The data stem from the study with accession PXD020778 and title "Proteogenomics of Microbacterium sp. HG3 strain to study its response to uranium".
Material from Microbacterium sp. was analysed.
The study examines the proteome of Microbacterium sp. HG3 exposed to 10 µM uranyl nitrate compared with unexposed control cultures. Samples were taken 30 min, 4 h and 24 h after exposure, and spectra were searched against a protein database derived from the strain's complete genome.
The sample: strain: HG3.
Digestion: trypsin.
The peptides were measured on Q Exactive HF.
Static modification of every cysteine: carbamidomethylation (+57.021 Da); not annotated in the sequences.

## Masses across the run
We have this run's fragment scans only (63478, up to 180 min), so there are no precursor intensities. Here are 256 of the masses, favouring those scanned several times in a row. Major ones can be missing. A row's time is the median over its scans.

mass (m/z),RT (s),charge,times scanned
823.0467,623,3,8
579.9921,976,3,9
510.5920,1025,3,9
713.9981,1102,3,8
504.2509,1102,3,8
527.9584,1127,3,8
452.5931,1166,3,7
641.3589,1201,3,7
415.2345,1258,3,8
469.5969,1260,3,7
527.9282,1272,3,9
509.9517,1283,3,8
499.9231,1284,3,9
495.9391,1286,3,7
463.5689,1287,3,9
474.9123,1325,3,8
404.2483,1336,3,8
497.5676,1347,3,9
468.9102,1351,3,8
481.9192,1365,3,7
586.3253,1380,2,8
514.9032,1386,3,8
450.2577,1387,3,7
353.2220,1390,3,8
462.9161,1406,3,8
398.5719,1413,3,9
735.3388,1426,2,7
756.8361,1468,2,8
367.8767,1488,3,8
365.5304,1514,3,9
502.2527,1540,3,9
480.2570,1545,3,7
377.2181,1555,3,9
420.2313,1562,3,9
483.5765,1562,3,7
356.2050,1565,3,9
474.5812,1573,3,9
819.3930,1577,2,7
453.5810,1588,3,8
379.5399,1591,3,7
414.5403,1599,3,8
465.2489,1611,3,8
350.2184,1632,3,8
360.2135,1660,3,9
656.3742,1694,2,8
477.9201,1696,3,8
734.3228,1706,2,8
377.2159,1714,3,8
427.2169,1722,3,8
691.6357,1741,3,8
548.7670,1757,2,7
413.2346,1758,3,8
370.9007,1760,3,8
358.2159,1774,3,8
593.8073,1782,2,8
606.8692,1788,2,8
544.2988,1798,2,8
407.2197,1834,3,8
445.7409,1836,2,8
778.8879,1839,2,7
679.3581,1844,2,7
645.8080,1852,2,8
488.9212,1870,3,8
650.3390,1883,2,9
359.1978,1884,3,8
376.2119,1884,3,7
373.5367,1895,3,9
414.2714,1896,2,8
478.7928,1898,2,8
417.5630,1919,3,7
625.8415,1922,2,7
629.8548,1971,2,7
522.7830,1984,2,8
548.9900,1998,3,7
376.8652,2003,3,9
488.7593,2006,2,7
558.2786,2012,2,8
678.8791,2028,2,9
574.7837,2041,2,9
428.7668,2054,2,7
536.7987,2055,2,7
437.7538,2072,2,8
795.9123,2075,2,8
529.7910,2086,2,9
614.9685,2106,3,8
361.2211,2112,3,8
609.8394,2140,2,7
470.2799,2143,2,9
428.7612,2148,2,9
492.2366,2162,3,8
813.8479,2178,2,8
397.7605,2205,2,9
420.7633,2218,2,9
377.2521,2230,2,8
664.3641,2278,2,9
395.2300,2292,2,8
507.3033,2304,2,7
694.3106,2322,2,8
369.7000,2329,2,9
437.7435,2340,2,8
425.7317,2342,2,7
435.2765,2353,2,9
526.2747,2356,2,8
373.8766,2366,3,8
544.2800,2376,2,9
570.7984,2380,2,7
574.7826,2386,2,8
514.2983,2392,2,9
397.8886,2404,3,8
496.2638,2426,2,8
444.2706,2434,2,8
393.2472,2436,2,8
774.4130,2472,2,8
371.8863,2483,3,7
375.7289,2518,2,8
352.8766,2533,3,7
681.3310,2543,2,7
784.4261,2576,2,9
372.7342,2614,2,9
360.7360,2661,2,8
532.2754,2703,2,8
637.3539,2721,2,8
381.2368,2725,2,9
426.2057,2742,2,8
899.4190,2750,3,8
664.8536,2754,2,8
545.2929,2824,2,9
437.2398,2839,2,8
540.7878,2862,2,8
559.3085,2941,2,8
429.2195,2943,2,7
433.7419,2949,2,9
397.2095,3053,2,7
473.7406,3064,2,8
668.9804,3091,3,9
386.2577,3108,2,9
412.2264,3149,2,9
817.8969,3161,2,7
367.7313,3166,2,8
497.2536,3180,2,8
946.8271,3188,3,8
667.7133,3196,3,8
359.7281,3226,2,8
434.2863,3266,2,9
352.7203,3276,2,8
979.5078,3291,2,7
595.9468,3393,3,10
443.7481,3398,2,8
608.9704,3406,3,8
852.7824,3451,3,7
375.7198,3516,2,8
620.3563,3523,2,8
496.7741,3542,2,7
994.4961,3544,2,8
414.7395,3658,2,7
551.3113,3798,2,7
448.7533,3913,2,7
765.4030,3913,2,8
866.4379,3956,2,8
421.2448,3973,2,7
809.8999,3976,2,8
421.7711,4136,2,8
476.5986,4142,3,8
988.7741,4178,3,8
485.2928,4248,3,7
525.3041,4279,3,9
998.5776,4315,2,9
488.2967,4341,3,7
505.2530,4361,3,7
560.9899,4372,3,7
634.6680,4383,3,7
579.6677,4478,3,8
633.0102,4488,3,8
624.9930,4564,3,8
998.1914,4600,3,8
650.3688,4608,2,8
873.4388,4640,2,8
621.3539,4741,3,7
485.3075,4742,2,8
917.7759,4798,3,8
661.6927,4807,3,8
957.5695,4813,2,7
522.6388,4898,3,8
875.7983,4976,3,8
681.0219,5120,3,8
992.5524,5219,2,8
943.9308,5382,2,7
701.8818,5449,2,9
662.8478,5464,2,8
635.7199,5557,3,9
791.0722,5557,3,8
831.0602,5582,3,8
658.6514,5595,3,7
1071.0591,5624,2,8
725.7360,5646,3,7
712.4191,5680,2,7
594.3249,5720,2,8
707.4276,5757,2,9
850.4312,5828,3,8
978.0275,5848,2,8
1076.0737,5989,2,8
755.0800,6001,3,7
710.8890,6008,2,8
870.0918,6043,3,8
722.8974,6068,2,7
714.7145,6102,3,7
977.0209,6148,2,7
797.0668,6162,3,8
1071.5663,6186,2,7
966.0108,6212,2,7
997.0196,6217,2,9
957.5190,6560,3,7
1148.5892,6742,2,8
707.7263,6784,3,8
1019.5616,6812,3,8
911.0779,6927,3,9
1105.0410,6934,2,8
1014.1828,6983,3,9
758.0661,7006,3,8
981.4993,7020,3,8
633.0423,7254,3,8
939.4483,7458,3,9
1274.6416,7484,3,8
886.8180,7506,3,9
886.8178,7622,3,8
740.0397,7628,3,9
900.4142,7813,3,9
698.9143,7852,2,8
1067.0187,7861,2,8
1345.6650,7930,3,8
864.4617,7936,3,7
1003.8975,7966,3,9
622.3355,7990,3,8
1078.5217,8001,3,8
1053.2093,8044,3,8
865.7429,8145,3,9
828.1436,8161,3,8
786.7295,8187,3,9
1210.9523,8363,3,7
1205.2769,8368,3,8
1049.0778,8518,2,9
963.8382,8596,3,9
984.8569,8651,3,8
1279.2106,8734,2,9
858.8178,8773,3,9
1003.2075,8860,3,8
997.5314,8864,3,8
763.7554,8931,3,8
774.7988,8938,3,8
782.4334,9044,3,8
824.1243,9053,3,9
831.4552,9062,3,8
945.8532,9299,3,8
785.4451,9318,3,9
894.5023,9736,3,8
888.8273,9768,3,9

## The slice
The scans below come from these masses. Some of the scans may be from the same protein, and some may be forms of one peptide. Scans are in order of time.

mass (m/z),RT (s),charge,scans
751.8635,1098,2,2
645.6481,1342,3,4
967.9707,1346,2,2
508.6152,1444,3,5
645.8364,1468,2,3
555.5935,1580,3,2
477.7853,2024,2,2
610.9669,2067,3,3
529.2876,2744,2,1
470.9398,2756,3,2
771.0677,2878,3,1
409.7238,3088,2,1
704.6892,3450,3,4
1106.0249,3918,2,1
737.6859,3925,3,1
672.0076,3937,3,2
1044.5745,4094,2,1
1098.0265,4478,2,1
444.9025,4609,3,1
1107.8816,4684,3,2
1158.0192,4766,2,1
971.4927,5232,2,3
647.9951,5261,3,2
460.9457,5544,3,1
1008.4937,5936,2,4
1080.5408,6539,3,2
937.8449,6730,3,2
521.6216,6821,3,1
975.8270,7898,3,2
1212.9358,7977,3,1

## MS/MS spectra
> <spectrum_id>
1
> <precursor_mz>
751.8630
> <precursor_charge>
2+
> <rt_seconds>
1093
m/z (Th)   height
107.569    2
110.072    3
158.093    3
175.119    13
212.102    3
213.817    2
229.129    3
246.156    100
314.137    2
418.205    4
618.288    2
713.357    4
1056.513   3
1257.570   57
Fragment annotation:
y1-NH3: 158.093
y1: 175.119
b3-H2O: 212.102
y2-NH3: 229.129
y2: 246.156
y4: 418.205
y6: 618.288
y10-NH3: 1056.513
b13: 1257.570
Sequence: ASAEADAIRAEGDAR
Posterior probability: 0.90

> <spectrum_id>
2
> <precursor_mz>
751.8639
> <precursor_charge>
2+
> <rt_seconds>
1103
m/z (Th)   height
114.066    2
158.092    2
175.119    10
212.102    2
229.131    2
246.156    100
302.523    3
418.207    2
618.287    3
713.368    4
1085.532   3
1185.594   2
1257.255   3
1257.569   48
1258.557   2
Same precursor as scan 1 and at about the same time. Shared peaks include scan 1's b13, y1, y2, y4 and y6.
Fragment annotation:
y1-NH3: 158.092
y1: 175.119
b3-H2O: 212.102
y2-NH3: 229.131
y2: 246.156
y4: 418.207
y6: 618.287
b11: 1085.532
b13: 1257.569
Sequence: ASAEADAIRAEGDAR
Posterior probability: 0.90

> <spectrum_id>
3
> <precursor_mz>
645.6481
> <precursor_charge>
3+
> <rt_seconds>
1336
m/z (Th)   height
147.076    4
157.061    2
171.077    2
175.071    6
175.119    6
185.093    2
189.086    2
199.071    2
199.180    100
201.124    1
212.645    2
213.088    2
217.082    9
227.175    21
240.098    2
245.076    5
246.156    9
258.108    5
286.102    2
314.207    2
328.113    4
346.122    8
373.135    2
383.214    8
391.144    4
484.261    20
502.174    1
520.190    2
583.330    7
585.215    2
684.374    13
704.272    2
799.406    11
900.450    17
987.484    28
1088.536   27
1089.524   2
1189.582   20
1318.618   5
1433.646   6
Fragment annotation:
internal SS-CO: 147.076
internal SS-H2O: 157.061
internal ST-H2O: 171.077
internal SS: 175.071
y1: 175.119
internal ST: 189.086
internal TD-H2O: 199.071
a2: 199.180
internal IS: 201.124
internal TD: 217.082
b2: 227.175
internal DE: 245.076
y2: 246.156
b3: 314.207
internal TDE-H2O: 328.113
internal TDE: 346.122
y3: 383.214
internal SSTD: 391.144
y4: 484.261
y5: 583.330
y6: 684.374
y7: 799.406
y8: 900.450
y9: 987.484
y10: 1088.536
y11: 1189.582
y12: 1318.618
y13: 1433.646
Sequence: LISSTDETTSTDTVTHAR
Posterior probability: 0.99

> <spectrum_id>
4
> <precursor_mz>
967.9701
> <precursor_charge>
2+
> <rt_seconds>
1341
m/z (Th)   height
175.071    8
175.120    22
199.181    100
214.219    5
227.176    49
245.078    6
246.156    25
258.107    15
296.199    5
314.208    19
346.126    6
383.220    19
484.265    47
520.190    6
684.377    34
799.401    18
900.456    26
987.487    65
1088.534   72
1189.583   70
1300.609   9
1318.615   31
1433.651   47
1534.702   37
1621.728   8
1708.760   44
The same neutral mass as scan 3, at another charge and at about the same time. Recurring here: scan 3's y6, y7, y8, y9, y10, y11, y12 and y13.
Fragment annotation:
internal SS: 175.071
y1: 175.120
a2: 199.181
b2: 227.176
internal DE: 245.078
y2: 246.156
b3-H2O: 296.199
b3: 314.208
internal TDE: 346.126
y3: 383.220
y4: 484.265
y6: 684.377
y7: 799.401
y8: 900.456
y9: 987.487
y10: 1088.534
y11: 1189.583
y12-H2O: 1300.609
y12: 1318.615
y13: 1433.651
y14: 1534.702
y15: 1621.728
y16: 1708.760
Sequence: LISSTDETTSTDTVTHAR
Posterior probability: 0.99

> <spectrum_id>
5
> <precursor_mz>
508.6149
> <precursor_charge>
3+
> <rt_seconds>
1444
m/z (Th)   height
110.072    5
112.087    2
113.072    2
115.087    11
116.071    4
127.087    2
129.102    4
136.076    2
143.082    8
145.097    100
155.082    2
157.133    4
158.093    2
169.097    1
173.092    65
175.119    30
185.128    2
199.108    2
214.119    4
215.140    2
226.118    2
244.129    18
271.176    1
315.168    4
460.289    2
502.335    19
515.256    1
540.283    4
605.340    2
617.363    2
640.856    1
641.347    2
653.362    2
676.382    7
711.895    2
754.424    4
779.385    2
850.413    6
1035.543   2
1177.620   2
Fragment annotation:
imm. H: 110.072
imm. R-NH3: 112.087
internal AA-CO: 115.087
internal AA: 143.082
a2: 145.097
b2-H2O: 155.082
internal AL-CO: 157.133
y1-NH3: 158.093
b2: 173.092
y1: 175.119
internal AL: 185.128
internal AAA: 214.119
internal TL: 215.140
b3-H2O: 226.118
b3: 244.129
y2-NH3: 271.176
b4: 315.168
y4: 502.335
y9-NH3^2: 540.283
y10^2: 605.340
y5: 617.363
y11^2: 640.856
y12^2: 676.382
y13^2: 711.895
y6: 754.424
Sequence: TAAALADRHDTLLR
Posterior probability: 0.99

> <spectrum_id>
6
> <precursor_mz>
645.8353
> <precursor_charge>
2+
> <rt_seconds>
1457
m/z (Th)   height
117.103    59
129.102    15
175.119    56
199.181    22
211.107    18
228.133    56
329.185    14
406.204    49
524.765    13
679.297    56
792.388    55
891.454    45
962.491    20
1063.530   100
Fragment annotation:
y1: 175.119
b2-NH3: 211.107
b2: 228.133
b3: 329.185
y4: 406.204
y7: 679.297
y8: 792.388
y9: 891.454
y10: 962.491
y11: 1063.530
Sequence: VQTAVLSADGSSR
Posterior probability: 0.99

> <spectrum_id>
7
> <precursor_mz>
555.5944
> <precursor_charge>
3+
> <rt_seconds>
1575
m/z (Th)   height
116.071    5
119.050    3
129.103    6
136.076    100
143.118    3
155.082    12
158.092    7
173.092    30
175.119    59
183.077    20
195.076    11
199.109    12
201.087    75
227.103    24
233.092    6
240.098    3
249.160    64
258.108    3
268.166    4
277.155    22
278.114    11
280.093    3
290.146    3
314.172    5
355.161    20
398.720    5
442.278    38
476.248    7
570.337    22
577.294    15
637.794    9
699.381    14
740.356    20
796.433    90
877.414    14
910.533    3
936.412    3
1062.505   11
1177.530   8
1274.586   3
Fragment annotation: -
Sequence: unassigned
Seems to contain ions of: EALPEQPVAR (2+), giving y1 175.119, b2 201.087, b3 314.172, y4 442.278, y5 570.337, y6 699.381, y7 796.433

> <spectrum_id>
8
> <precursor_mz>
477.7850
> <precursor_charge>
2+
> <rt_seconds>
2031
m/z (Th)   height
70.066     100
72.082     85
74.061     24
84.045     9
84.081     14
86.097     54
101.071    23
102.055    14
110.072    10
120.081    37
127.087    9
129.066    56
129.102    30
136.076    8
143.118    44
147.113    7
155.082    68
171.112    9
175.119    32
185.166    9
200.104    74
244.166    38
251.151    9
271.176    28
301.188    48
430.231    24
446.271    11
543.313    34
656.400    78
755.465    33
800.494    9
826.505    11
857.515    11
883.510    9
Fragment annotation:
imm. P: 70.066
imm. V: 72.082
imm. E-H2O: 84.045
imm. K-NH3: 84.081
imm. L/I: 86.097
a2: 101.071
imm. E: 102.055
internal GP-CO: 127.087
b2: 129.066
y1-H2O: 129.102
internal AV-CO: 143.118
y1: 147.113
internal GP: 155.082
internal AV: 171.112
b3: 200.104
y2: 244.166
y3: 301.188
y4: 430.231
y5: 543.313
y6: 656.400
y7: 755.465
y8: 826.505
Sequence: AGAVLIEGPK
Posterior probability: 0.99

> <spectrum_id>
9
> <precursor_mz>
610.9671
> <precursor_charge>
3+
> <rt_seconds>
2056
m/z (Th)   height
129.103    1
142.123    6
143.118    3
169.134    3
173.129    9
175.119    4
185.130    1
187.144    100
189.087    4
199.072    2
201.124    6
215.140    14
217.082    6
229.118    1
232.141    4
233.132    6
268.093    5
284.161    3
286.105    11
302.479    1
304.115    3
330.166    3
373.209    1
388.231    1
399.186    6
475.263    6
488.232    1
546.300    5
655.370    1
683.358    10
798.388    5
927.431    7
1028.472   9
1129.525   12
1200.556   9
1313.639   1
Fragment annotation:
internal SL-CO: 173.129
y1: 175.119
internal LA: 185.130
a2: 187.144
internal TS: 189.087
internal DT-H2O: 199.072
internal SL: 201.124
b2: 215.140
internal DT: 217.082
internal ID: 229.118
y2: 232.141
internal DTS-H2O: 286.105
internal DTS: 304.115
b3: 330.166
internal TSLA: 373.209
y4: 388.231
y5: 475.263
y6: 546.300
y7: 683.358
y8: 798.388
y9: 927.431
y10: 1028.472
y11: 1129.525
y12: 1200.556
y13: 1313.639
Sequence: TIDTSLATTEDHASGVGR
Posterior probability: 0.99

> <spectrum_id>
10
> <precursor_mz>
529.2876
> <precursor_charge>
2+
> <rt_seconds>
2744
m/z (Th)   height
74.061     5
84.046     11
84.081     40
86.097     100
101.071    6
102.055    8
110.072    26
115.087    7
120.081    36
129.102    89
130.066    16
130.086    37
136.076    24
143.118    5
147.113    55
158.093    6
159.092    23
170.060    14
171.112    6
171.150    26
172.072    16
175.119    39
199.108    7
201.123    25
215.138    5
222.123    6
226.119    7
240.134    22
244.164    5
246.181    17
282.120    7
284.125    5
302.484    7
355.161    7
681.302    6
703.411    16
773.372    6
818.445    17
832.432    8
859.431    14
Fragment annotation:
imm. T: 74.061
a1: 84.046
imm. K-NH3: 84.081
imm. L/I: 86.097
imm. Q: 101.071
y1-H2O: 129.102
y1-NH3: 130.086
y1: 147.113
imm. W: 159.092
b2-H2O: 222.123
b2: 240.134
y2: 246.181
b3: 355.161
b6-H2O: 681.302
y6: 703.411
y7: 818.445
Sequence: (pyro)-QKDGTWLVK
Posterior probability: 0.99

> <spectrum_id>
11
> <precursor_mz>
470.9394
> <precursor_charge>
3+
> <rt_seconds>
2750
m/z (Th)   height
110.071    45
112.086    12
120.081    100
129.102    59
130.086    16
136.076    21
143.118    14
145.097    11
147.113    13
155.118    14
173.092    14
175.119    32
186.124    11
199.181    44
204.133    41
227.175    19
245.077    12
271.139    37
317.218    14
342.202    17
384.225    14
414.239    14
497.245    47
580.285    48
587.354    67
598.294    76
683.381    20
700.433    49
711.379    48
Fragment annotation:
imm. R-NH3: 112.086
y1-H2O: 129.102
y1-NH3: 130.086
y1: 147.113
y2-H2O: 186.124
internal II-CO: 199.181
y2: 204.133
internal II: 227.175
internal GVN: 271.139
y3: 317.218
y7-NH3^2: 342.202
internal IGVN: 384.225
y4-NH3: 414.239
b5: 497.245
b6-H2O: 580.285
y6: 587.354
b6: 598.294
a7: 683.381
y7: 700.433
b7: 711.379
Sequence: RGAPDTIIGVNIGK
Posterior probability: 0.99

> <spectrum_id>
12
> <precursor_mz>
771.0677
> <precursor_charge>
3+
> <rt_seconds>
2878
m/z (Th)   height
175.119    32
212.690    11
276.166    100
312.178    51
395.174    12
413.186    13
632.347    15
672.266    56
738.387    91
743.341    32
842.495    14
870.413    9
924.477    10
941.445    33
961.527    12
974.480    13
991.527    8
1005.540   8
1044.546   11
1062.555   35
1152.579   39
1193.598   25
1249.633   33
Fragment annotation:
y1: 175.119
y2: 276.166
internal PPMS: 413.186
y6: 738.387
b10: 991.527
b11-H2O: 1044.546
b11: 1062.555
y10: 1152.579
y11: 1249.633
Sequence: AKVYSQASVGAPPMSVPHLDTR
Posterior probability: 0.90

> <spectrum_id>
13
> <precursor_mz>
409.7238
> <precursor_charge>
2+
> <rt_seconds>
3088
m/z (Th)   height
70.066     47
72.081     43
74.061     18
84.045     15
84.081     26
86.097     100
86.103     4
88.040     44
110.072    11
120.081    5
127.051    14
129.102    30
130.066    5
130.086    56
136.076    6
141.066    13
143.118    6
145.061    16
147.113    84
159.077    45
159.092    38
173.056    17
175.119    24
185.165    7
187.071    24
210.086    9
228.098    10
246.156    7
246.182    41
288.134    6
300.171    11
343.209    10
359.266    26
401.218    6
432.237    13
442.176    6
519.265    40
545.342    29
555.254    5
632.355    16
Fragment annotation:
imm. V: 72.081
imm. T: 74.061
imm. K-NH3: 84.081
imm. L/I: 86.097
a1: 88.040
y1-H2O: 129.102
y1-NH3: 130.086
internal GT-H2O: 141.066
a2: 145.061
y1: 147.113
internal GT: 159.077
imm. W: 159.092
b2: 173.056
y2: 246.182
internal TW: 288.134
internal WL: 300.171
y6-H2O^2: 343.209
y3: 359.266
internal TWL: 401.218
b4-H2O: 442.176
y4: 545.342
b5-H2O: 555.254
Sequence: DGTWLVK
Posterior probability: 0.99

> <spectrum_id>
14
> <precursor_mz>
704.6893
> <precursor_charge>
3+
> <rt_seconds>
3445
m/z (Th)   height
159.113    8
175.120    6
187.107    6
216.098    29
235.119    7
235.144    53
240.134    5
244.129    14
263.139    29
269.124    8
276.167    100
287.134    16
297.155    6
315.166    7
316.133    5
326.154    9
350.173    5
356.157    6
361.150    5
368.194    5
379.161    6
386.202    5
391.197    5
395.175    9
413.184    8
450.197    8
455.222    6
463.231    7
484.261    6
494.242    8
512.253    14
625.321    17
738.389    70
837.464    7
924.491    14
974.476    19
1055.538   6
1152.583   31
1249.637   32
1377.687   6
Against scan 12, this peptide measures about 199.14 Da lighter. Shared peaks include that scan's y1, y2, y6, y10 and y11.
Fragment annotation:
internal SV-CO: 159.113
y1: 175.120
internal SV: 187.107
internal SQ: 216.098
internal PH: 235.119
a2: 235.144
y4-NH3^2: 244.129
b2: 263.139
internal SQA-H2O: 269.124
y2: 276.167
internal SQA: 287.134
internal ASVG: 315.166
internal PMS: 316.133
internal PPM: 326.154
b3: 350.173
internal YSQ-H2O: 361.150
internal YSQ: 379.161
internal QASV: 386.202
y3: 391.197
internal PPMS: 413.184
internal YSQA: 450.197
internal PHLD: 463.231
internal PPMSV: 512.253
y11^2: 625.321
y6: 738.389
y7: 837.464
y8: 924.491
y9: 1055.538
y10: 1152.583
y11: 1249.637
y13: 1377.687
Sequence: VYSQASVGAPPMSVPHLDTR
Posterior probability: 0.99

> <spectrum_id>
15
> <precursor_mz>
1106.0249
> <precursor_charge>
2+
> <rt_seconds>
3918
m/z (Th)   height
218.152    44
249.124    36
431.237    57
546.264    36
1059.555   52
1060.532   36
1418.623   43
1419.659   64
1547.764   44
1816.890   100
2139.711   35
Fragment annotation:
b2: 249.124
y4: 431.237
y5: 546.264
y9: 1059.555
Sequence: TFM(ox)PTAKDEDWTLIDAGQR
Posterior probability: 0.60

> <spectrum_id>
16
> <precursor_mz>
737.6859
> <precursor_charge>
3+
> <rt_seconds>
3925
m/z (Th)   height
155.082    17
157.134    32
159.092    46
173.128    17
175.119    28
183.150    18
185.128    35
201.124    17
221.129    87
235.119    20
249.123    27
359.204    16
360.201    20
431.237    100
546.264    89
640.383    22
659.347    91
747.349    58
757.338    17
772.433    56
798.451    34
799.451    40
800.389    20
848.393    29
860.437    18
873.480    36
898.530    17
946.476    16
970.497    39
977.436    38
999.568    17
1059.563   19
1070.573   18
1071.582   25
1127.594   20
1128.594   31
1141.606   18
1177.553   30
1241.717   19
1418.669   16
Fragment annotation:
imm. W: 159.092
y1: 175.119
a2: 221.129
b2: 249.123
y3: 360.201
y4: 431.237
y5: 546.264
y6: 659.347
y7: 772.433
y14-H2O^2: 800.389
y8: 873.480
y9: 1059.563
y12: 1418.669
Sequence: TFM(ox)PTAKDEDWTLIDAGQR
Posterior probability: 0.99
Likely co-fragmented peptide: IGRGTEEGVAIGPLIDEDAVAK (3+), giving y7 747.349, y8 860.437, b10 970.497, y10 1070.573, y11 1127.594

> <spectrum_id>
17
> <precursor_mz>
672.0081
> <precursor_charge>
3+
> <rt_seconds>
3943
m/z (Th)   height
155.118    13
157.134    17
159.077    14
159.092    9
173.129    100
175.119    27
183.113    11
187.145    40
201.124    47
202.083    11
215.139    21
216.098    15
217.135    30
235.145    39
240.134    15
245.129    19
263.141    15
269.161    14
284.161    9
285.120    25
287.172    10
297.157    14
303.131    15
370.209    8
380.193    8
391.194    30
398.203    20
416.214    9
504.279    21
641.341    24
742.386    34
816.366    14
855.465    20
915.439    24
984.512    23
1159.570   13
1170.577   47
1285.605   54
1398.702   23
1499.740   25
Fragment annotation:
internal TG: 159.077
a2: 173.129
y1: 175.119
b2-H2O: 183.113
internal IT-CO: 187.145
b2: 201.124
internal GGS: 202.083
internal IT: 215.139
internal TGG: 216.098
b3-H2O: 240.134
b4-H2O: 297.157
internal TGGS: 303.131
y3: 391.194
y4: 504.279
y5: 641.341
y6: 742.386
y7: 855.465
y8: 984.512
y10: 1170.577
y11: 1285.605
y12: 1398.702
y13: 1499.740
Sequence: VTGGSITLDGEELTHLSER
Posterior probability: 0.99

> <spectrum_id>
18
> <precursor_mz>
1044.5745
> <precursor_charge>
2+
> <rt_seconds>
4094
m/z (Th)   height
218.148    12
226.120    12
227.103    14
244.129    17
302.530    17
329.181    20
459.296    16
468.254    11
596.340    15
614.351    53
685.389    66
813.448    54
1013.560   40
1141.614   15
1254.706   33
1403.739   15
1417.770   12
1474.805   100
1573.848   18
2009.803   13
Fragment annotation:
y2: 218.148
internal GAP: 226.120
internal PE: 227.103
internal DK: 244.129
y3-NH3: 329.181
y4: 459.296
b6-H2O: 596.340
b6: 614.351
y6: 685.389
y8: 813.448
y10: 1013.560
y11: 1141.614
y12: 1254.706
b14: 1403.739
y13: 1417.770
y14: 1474.805
y15: 1573.848
Sequence: GITDKVGYIQSLGAPEIQAK
Posterior probability: 0.99

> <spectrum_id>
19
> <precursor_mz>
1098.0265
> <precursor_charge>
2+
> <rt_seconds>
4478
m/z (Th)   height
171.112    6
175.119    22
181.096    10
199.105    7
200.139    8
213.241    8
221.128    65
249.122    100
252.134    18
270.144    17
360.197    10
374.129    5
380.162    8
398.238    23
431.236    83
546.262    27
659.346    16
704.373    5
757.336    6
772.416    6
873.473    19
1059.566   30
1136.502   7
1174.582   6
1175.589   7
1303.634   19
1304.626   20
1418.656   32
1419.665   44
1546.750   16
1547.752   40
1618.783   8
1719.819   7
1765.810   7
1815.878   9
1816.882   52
Relative to scan 16, this peptide measures about 16.00 Da lighter. The peaks in common include scan 16's y1, y3, y4, y5, y6, y8, y9 and y12.
Fragment annotation:
internal PT-CO: 171.112
y1: 175.119
internal PT-H2O: 181.096
internal PT: 199.105
internal AK: 200.139
a2: 221.128
b2: 249.122
internal PTA-H2O: 252.134
internal PTA: 270.144
y3: 360.197
b3: 380.162
internal PTAK: 398.238
y4: 431.236
y5: 546.262
y6: 659.346
y8: 873.473
y9: 1059.566
b10: 1136.502
y10: 1174.582
y10 isotope: 1175.589
y11: 1303.634
y11 isotope: 1304.626
y12: 1418.656
y12 isotope: 1419.665
y13: 1546.750
y16: 1815.878
Sequence: TFMPTAKDEDWTLIDAGQR
Posterior probability: 0.99

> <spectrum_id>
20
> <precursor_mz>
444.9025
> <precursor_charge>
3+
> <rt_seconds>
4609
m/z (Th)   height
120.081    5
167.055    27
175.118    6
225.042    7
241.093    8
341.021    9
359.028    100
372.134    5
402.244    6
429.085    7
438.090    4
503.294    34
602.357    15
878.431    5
Fragment annotation:
y1: 175.118
b3-H2O: 241.093
b4-H2O: 372.134
y3: 402.244
y4: 503.294
y5: 602.357
Sequence: NGSMLDIVTQVR
Posterior probability: 0.90

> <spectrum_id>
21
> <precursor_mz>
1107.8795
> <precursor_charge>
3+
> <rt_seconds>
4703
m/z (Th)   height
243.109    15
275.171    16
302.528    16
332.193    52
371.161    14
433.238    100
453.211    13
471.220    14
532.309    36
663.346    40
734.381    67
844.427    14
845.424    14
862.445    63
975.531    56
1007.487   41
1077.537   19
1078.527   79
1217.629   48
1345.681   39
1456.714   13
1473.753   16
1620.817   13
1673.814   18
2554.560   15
Fragment annotation: -
Sequence: not identified

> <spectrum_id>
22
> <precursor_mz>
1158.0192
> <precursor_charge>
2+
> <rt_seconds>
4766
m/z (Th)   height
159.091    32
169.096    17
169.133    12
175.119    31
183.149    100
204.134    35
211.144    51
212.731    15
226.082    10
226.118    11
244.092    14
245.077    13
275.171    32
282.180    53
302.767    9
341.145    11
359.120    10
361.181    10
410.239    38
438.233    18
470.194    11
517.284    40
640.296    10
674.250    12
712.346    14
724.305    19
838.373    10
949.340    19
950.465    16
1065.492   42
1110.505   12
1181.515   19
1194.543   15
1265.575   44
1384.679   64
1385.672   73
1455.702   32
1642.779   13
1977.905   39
Fragment annotation:
imm. W: 159.091
y2: 204.134
b2-H2O: 226.082
b2: 244.092
y3: 275.171
internal NED: 359.120
y4: 438.233
y13: 1384.679
y13 isotope: 1385.672
y14: 1455.702
Sequence: ENEDWWAPSKDATEAFYAGK
Posterior probability: 0.90

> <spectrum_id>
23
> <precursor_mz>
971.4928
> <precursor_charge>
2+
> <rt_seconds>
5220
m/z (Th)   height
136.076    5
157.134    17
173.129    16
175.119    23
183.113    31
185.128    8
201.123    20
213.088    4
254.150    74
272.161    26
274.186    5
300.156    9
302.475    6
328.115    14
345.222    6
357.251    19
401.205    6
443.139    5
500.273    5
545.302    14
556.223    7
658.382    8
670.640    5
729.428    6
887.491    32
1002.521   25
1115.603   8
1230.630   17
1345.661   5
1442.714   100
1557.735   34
Fragment annotation:
internal AI-CO: 157.134
a2: 173.129
y1: 175.119
b2-H2O: 183.113
internal AI: 185.128
b2: 201.123
internal DP: 213.088
b3-H2O: 254.150
b3: 272.161
y2: 274.186
internal AID: 300.156
internal DPD: 328.115
y3: 345.222
internal TAID: 401.205
internal DPDD: 443.139
b5: 500.273
y5: 545.302
internal PDDLD: 556.223
y6: 658.382
y7: 729.428
y9: 887.491
y10: 1002.521
y11: 1115.603
y12: 1230.630
y13: 1345.661
y14: 1442.714
y15: 1557.735
Sequence: VTAIDPDDLDGTAIAEAVR
Posterior probability: 0.99

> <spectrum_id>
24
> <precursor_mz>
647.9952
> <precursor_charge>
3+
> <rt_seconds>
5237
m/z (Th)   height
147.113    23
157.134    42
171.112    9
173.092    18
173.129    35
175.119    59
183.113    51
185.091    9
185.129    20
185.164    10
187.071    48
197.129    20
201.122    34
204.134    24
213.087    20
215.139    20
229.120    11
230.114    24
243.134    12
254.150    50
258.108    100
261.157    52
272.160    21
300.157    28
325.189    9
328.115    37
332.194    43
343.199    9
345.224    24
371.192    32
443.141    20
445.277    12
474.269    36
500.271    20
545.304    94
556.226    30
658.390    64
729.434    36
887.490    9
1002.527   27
The same neutral mass as scan 23, at another charge and at about the same time. The peaks in common include scan 23's b5, y1, y3, y5, y6, y7, y9 and y10.
Fragment annotation:
internal AI-CO: 157.134
internal AV: 171.112
internal TA: 173.092
a2: 173.129
y1: 175.119
b2-H2O: 183.113
internal DP-CO: 185.091
internal AI: 185.129
b2: 201.122
internal DP: 213.087
y4-NH3^2: 229.120
internal GTA: 230.114
b3-H2O: 254.150
b3: 272.160
internal AID: 300.157
internal DPD: 328.115
internal GTAI: 343.199
y3: 345.224
internal AEAV: 371.192
internal DPDD: 443.141
y4: 474.269
b5: 500.271
y5: 545.304
internal PDDLD: 556.226
y6: 658.390
y7: 729.434
y9: 887.490
y10: 1002.527
Sequence: VTAIDPDDLDGTAIAEAVR
Posterior probability: 0.99

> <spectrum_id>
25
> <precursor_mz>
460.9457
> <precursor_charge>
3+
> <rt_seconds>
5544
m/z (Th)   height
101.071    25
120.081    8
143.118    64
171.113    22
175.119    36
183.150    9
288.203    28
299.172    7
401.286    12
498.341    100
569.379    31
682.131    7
Fragment annotation:
imm. Q: 101.071
a2: 143.118
b2: 171.113
y1: 175.119
y2: 288.203
b3: 299.172
y3: 401.286
y4: 498.341
y5: 569.379
Sequence: GLQAVETLAPLLR
Posterior probability: 0.99

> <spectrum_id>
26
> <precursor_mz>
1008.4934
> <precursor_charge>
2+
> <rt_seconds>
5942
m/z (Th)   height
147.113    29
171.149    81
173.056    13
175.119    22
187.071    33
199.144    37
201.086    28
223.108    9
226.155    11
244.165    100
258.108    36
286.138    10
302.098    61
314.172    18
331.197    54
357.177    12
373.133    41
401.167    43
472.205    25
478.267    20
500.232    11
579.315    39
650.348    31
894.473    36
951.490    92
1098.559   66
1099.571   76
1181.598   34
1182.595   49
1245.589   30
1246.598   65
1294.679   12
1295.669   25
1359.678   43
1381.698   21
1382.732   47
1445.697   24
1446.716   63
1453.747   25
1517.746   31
Fragment annotation:
y1: 147.113
a2: 171.149
internal DG: 173.056
internal GE: 187.071
b2: 199.144
internal EA: 201.086
y2-H2O: 226.155
y2: 244.165
internal GEA: 258.108
internal DGE: 302.098
b3: 314.172
y3: 331.197
internal DGEA: 373.133
internal VDGE: 401.167
y4: 478.267
b5: 500.232
y5: 579.315
y6: 650.348
y8: 894.473
y9: 951.490
y10: 1098.559
y10 isotope: 1099.571
y11-CH4SO: 1181.598
y11-CH4SO isotope: 1182.595
y11: 1245.589
y12-CH4SO: 1294.679
y13: 1445.697
Sequence: VVDGEASLM(ox)FGPFATFSPK
Posterior probability: 0.99

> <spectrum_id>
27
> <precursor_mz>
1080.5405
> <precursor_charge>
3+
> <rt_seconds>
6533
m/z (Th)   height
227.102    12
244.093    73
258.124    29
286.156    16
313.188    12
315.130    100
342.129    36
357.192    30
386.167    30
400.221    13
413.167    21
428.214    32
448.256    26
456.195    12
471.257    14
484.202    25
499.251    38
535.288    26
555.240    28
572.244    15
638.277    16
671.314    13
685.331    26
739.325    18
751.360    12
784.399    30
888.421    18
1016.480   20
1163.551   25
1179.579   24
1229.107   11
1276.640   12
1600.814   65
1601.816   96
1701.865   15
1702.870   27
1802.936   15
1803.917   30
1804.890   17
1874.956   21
Fragment annotation:
internal PE: 227.102
b3: 244.093
internal AW: 258.124
internal WV: 286.156
internal GAAI: 313.188
b4: 315.130
internal PED: 342.129
internal AWV: 357.192
a5: 400.221
internal PEDA: 413.167
b5: 428.214
y4: 448.256
a6: 471.257
internal PEDAA: 484.202
b6: 499.251
y5: 535.288
internal PEDAAA: 555.240
b7: 685.331
y7: 751.360
b8: 784.399
y8: 888.421
y10: 1016.480
y11: 1163.551
y12: 1276.640
y15: 1600.814
y15 isotope: 1601.816
y16: 1701.865
y16 isotope: 1702.870
Sequence: DGAAIAWVVPEDAAATTPVQIFGAHTDSPGFK
Posterior probability: 0.99

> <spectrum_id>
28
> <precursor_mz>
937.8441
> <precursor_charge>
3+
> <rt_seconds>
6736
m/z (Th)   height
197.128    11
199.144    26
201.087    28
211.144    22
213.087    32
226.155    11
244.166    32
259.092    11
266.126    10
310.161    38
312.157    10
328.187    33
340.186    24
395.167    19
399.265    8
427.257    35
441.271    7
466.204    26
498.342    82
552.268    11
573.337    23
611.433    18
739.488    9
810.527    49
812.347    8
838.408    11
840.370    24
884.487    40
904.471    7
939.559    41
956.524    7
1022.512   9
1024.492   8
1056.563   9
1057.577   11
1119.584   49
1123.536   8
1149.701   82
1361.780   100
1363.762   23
Fragment annotation:
internal VP: 197.128
b2: 199.144
internal EA: 201.087
internal PL: 211.144
internal PD: 213.087
internal EE: 259.092
internal PDV: 312.157
b3: 328.187
internal PLE: 340.186
a4: 399.265
b4: 427.257
internal VEVI: 441.271
y4: 498.342
internal PDPLE: 552.268
y5: 611.433
y6: 739.488
y7: 810.527
y8: 939.559
y10: 1149.701
y12: 1361.780
Sequence: VVEVIANGPDVEEVPDPLEAQIPLIR
Posterior probability: 0.90

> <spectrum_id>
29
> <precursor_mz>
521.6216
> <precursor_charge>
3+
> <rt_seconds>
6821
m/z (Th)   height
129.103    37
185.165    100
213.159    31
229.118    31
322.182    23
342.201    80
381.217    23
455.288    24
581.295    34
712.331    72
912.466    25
Fragment annotation:
y1-H2O: 129.103
a2: 185.165
b2: 213.159
internal EV: 229.118
b3: 342.201
y3: 381.217
internal LEVL: 455.288
y5: 581.295
y6: 712.331
y8: 912.466
Sequence: VLEVLPSIMAEFSK
Posterior probability: 0.90

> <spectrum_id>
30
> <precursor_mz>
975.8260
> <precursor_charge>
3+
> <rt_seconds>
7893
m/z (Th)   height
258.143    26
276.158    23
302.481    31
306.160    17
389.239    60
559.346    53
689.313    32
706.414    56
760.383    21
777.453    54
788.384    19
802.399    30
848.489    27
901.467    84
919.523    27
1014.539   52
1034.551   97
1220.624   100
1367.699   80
Fragment annotation:
y2-H2O: 258.143
y2: 276.158
y3: 389.239
y5: 559.346
b6: 689.313
y6: 706.414
y7: 777.453
b7: 802.399
y8: 848.489
b8: 901.467
y9: 919.523
y10: 1034.551
y11: 1220.624
y12: 1367.699
Sequence: LPEGYEIVLGNGGSTAFWDAAAFGLIEK
Posterior probability: 0.99

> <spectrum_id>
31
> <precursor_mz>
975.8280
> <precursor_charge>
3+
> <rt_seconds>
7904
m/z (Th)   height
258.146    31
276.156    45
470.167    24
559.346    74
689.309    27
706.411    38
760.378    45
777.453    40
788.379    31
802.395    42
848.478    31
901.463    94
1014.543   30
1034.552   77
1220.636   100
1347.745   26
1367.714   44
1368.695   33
The same precursor as scan 30 and at about the same time. The peaks in common include that scan's y2, y5, y6, y7, y8, y10, y11 and y12.
Fragment annotation:
y2-H2O: 258.146
y2: 276.156
y5: 559.346
b6: 689.309
y6: 706.411
y7: 777.453
b7: 802.395
y8: 848.478
b8: 901.463
b9: 1014.543
y10: 1034.552
y11: 1220.636
y12: 1367.714
b14-H2O: 1368.695
Sequence: LPEGYEIVLGNGGSTAFWDAAAFGLIEK
Posterior probability: 0.90

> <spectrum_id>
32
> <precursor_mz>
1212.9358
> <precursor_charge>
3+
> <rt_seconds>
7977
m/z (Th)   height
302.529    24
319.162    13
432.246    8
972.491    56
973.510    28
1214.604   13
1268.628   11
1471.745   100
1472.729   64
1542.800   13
Fragment annotation:
y3: 319.162
y4: 432.246
y9: 972.491
b11: 1214.604
y14: 1471.745
y28-H2O^2: 1472.729
y15: 1542.800
Sequence: APQFTEDQILAM(ox)AAFVQSEAPGPTFPSDQILDGK as its M+1 isotope
Posterior probability: 0.60

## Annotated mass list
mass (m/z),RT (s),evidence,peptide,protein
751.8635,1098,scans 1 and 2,ASAEADAIRAEGDAR,SPFH domain-containing protein (A0AAJ5VCI7)
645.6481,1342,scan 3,LISSTDETTSTDTVTHAR,-
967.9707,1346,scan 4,LISSTDETTSTDTVTHAR,-
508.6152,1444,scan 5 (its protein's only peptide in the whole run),TAAALADRHDTLLR,Transcriptional regulator (A0A4Y4B5B9) (rests on one peptide)
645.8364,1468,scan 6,VQTAVLSADGSSR,SPFH domain-containing protein (A0AAJ5VCI7)
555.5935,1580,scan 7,unknown,-
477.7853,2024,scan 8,AGAVLIEGPK,DUF4143 domain-containing protein (A0AAJ5VBN4)
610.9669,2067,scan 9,TIDTSLATTEDHASGVGR,-
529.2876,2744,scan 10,(pyro)-QKDGTWLVK,mqo
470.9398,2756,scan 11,RGAPDTIIGVNIGK,pyrD
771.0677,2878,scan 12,AKVYSQASVGAPPMSVPHLDTR,mqo
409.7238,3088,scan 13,DGTWLVK,mqo
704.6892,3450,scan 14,VYSQASVGAPPMSVPHLDTR,mqo
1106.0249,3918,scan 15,TFM(ox)PTAKDEDWTLIDAGQR (uncertain),"mqo, if the peptide is right"
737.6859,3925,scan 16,TFM(ox)PTAKDEDWTLIDAGQR,mqo
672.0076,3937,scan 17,VTGGSITLDGEELTHLSER,-
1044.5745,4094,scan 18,GITDKVGYIQSLGAPEIQAK,SPFH domain-containing protein (A0AAJ5VCI7)
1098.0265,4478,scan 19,TFMPTAKDEDWTLIDAGQR,mqo
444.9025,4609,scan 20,NGSMLDIVTQVR,mqo
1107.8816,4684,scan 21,unknown,-
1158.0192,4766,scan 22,ENEDWWAPSKDATEAFYAGK,-
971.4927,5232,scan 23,VTAIDPDDLDGTAIAEAVR,-
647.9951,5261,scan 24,VTAIDPDDLDGTAIAEAVR,-
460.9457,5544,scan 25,GLQAVETLAPLLR,pyrD
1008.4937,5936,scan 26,VVDGEASLM(ox)FGPFATFSPK,mqo
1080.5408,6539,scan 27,DGAAIAWVVPEDAAATTPVQIFGAHTDSPGFK,-
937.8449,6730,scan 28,VVEVIANGPDVEEVPDPLEAQIPLIR,-
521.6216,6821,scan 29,VLEVLPSIMAEFSK,SPFH domain-containing protein (A0AAJ5VCI7)
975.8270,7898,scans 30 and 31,LPEGYEIVLGNGGSTAFWDAAAFGLIEK,-
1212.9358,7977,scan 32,APQFTEDQILAM(ox)AAFVQSEAPGPTFPSDQILDGK as its M+1 isotope (uncertain),-

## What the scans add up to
- Scans 1, 2, 6, 18 and 29: 4 peptides of SPFH domain-containing protein (PWF71_03425, A0AAJ5VCI7, Microbacterium maritypicum). These scans cover residues 53-65, 202-221, 391-405 and 428-441 of its 534 residues.
- Scans 10, 12, 13, 14, 16, 19, 20 and 26: 7 peptides of Probable malate:quinone oxidoreductase (mqo, A0A4Y4B1B1, Microbacterium maritypicum). These scans cover residues 211-219, 282-322, 326-337 and 375-393 of its 490 residues. Scan 15 may belong here too.
- Scans 11 and 25: 2 peptides of Dihydroorotate dehydrogenase (quinone) (pyrD, A0AAD3X5C2, Microbacterium maritypicum). These scans cover residues 135-148 and 189-201 of its 345 residues.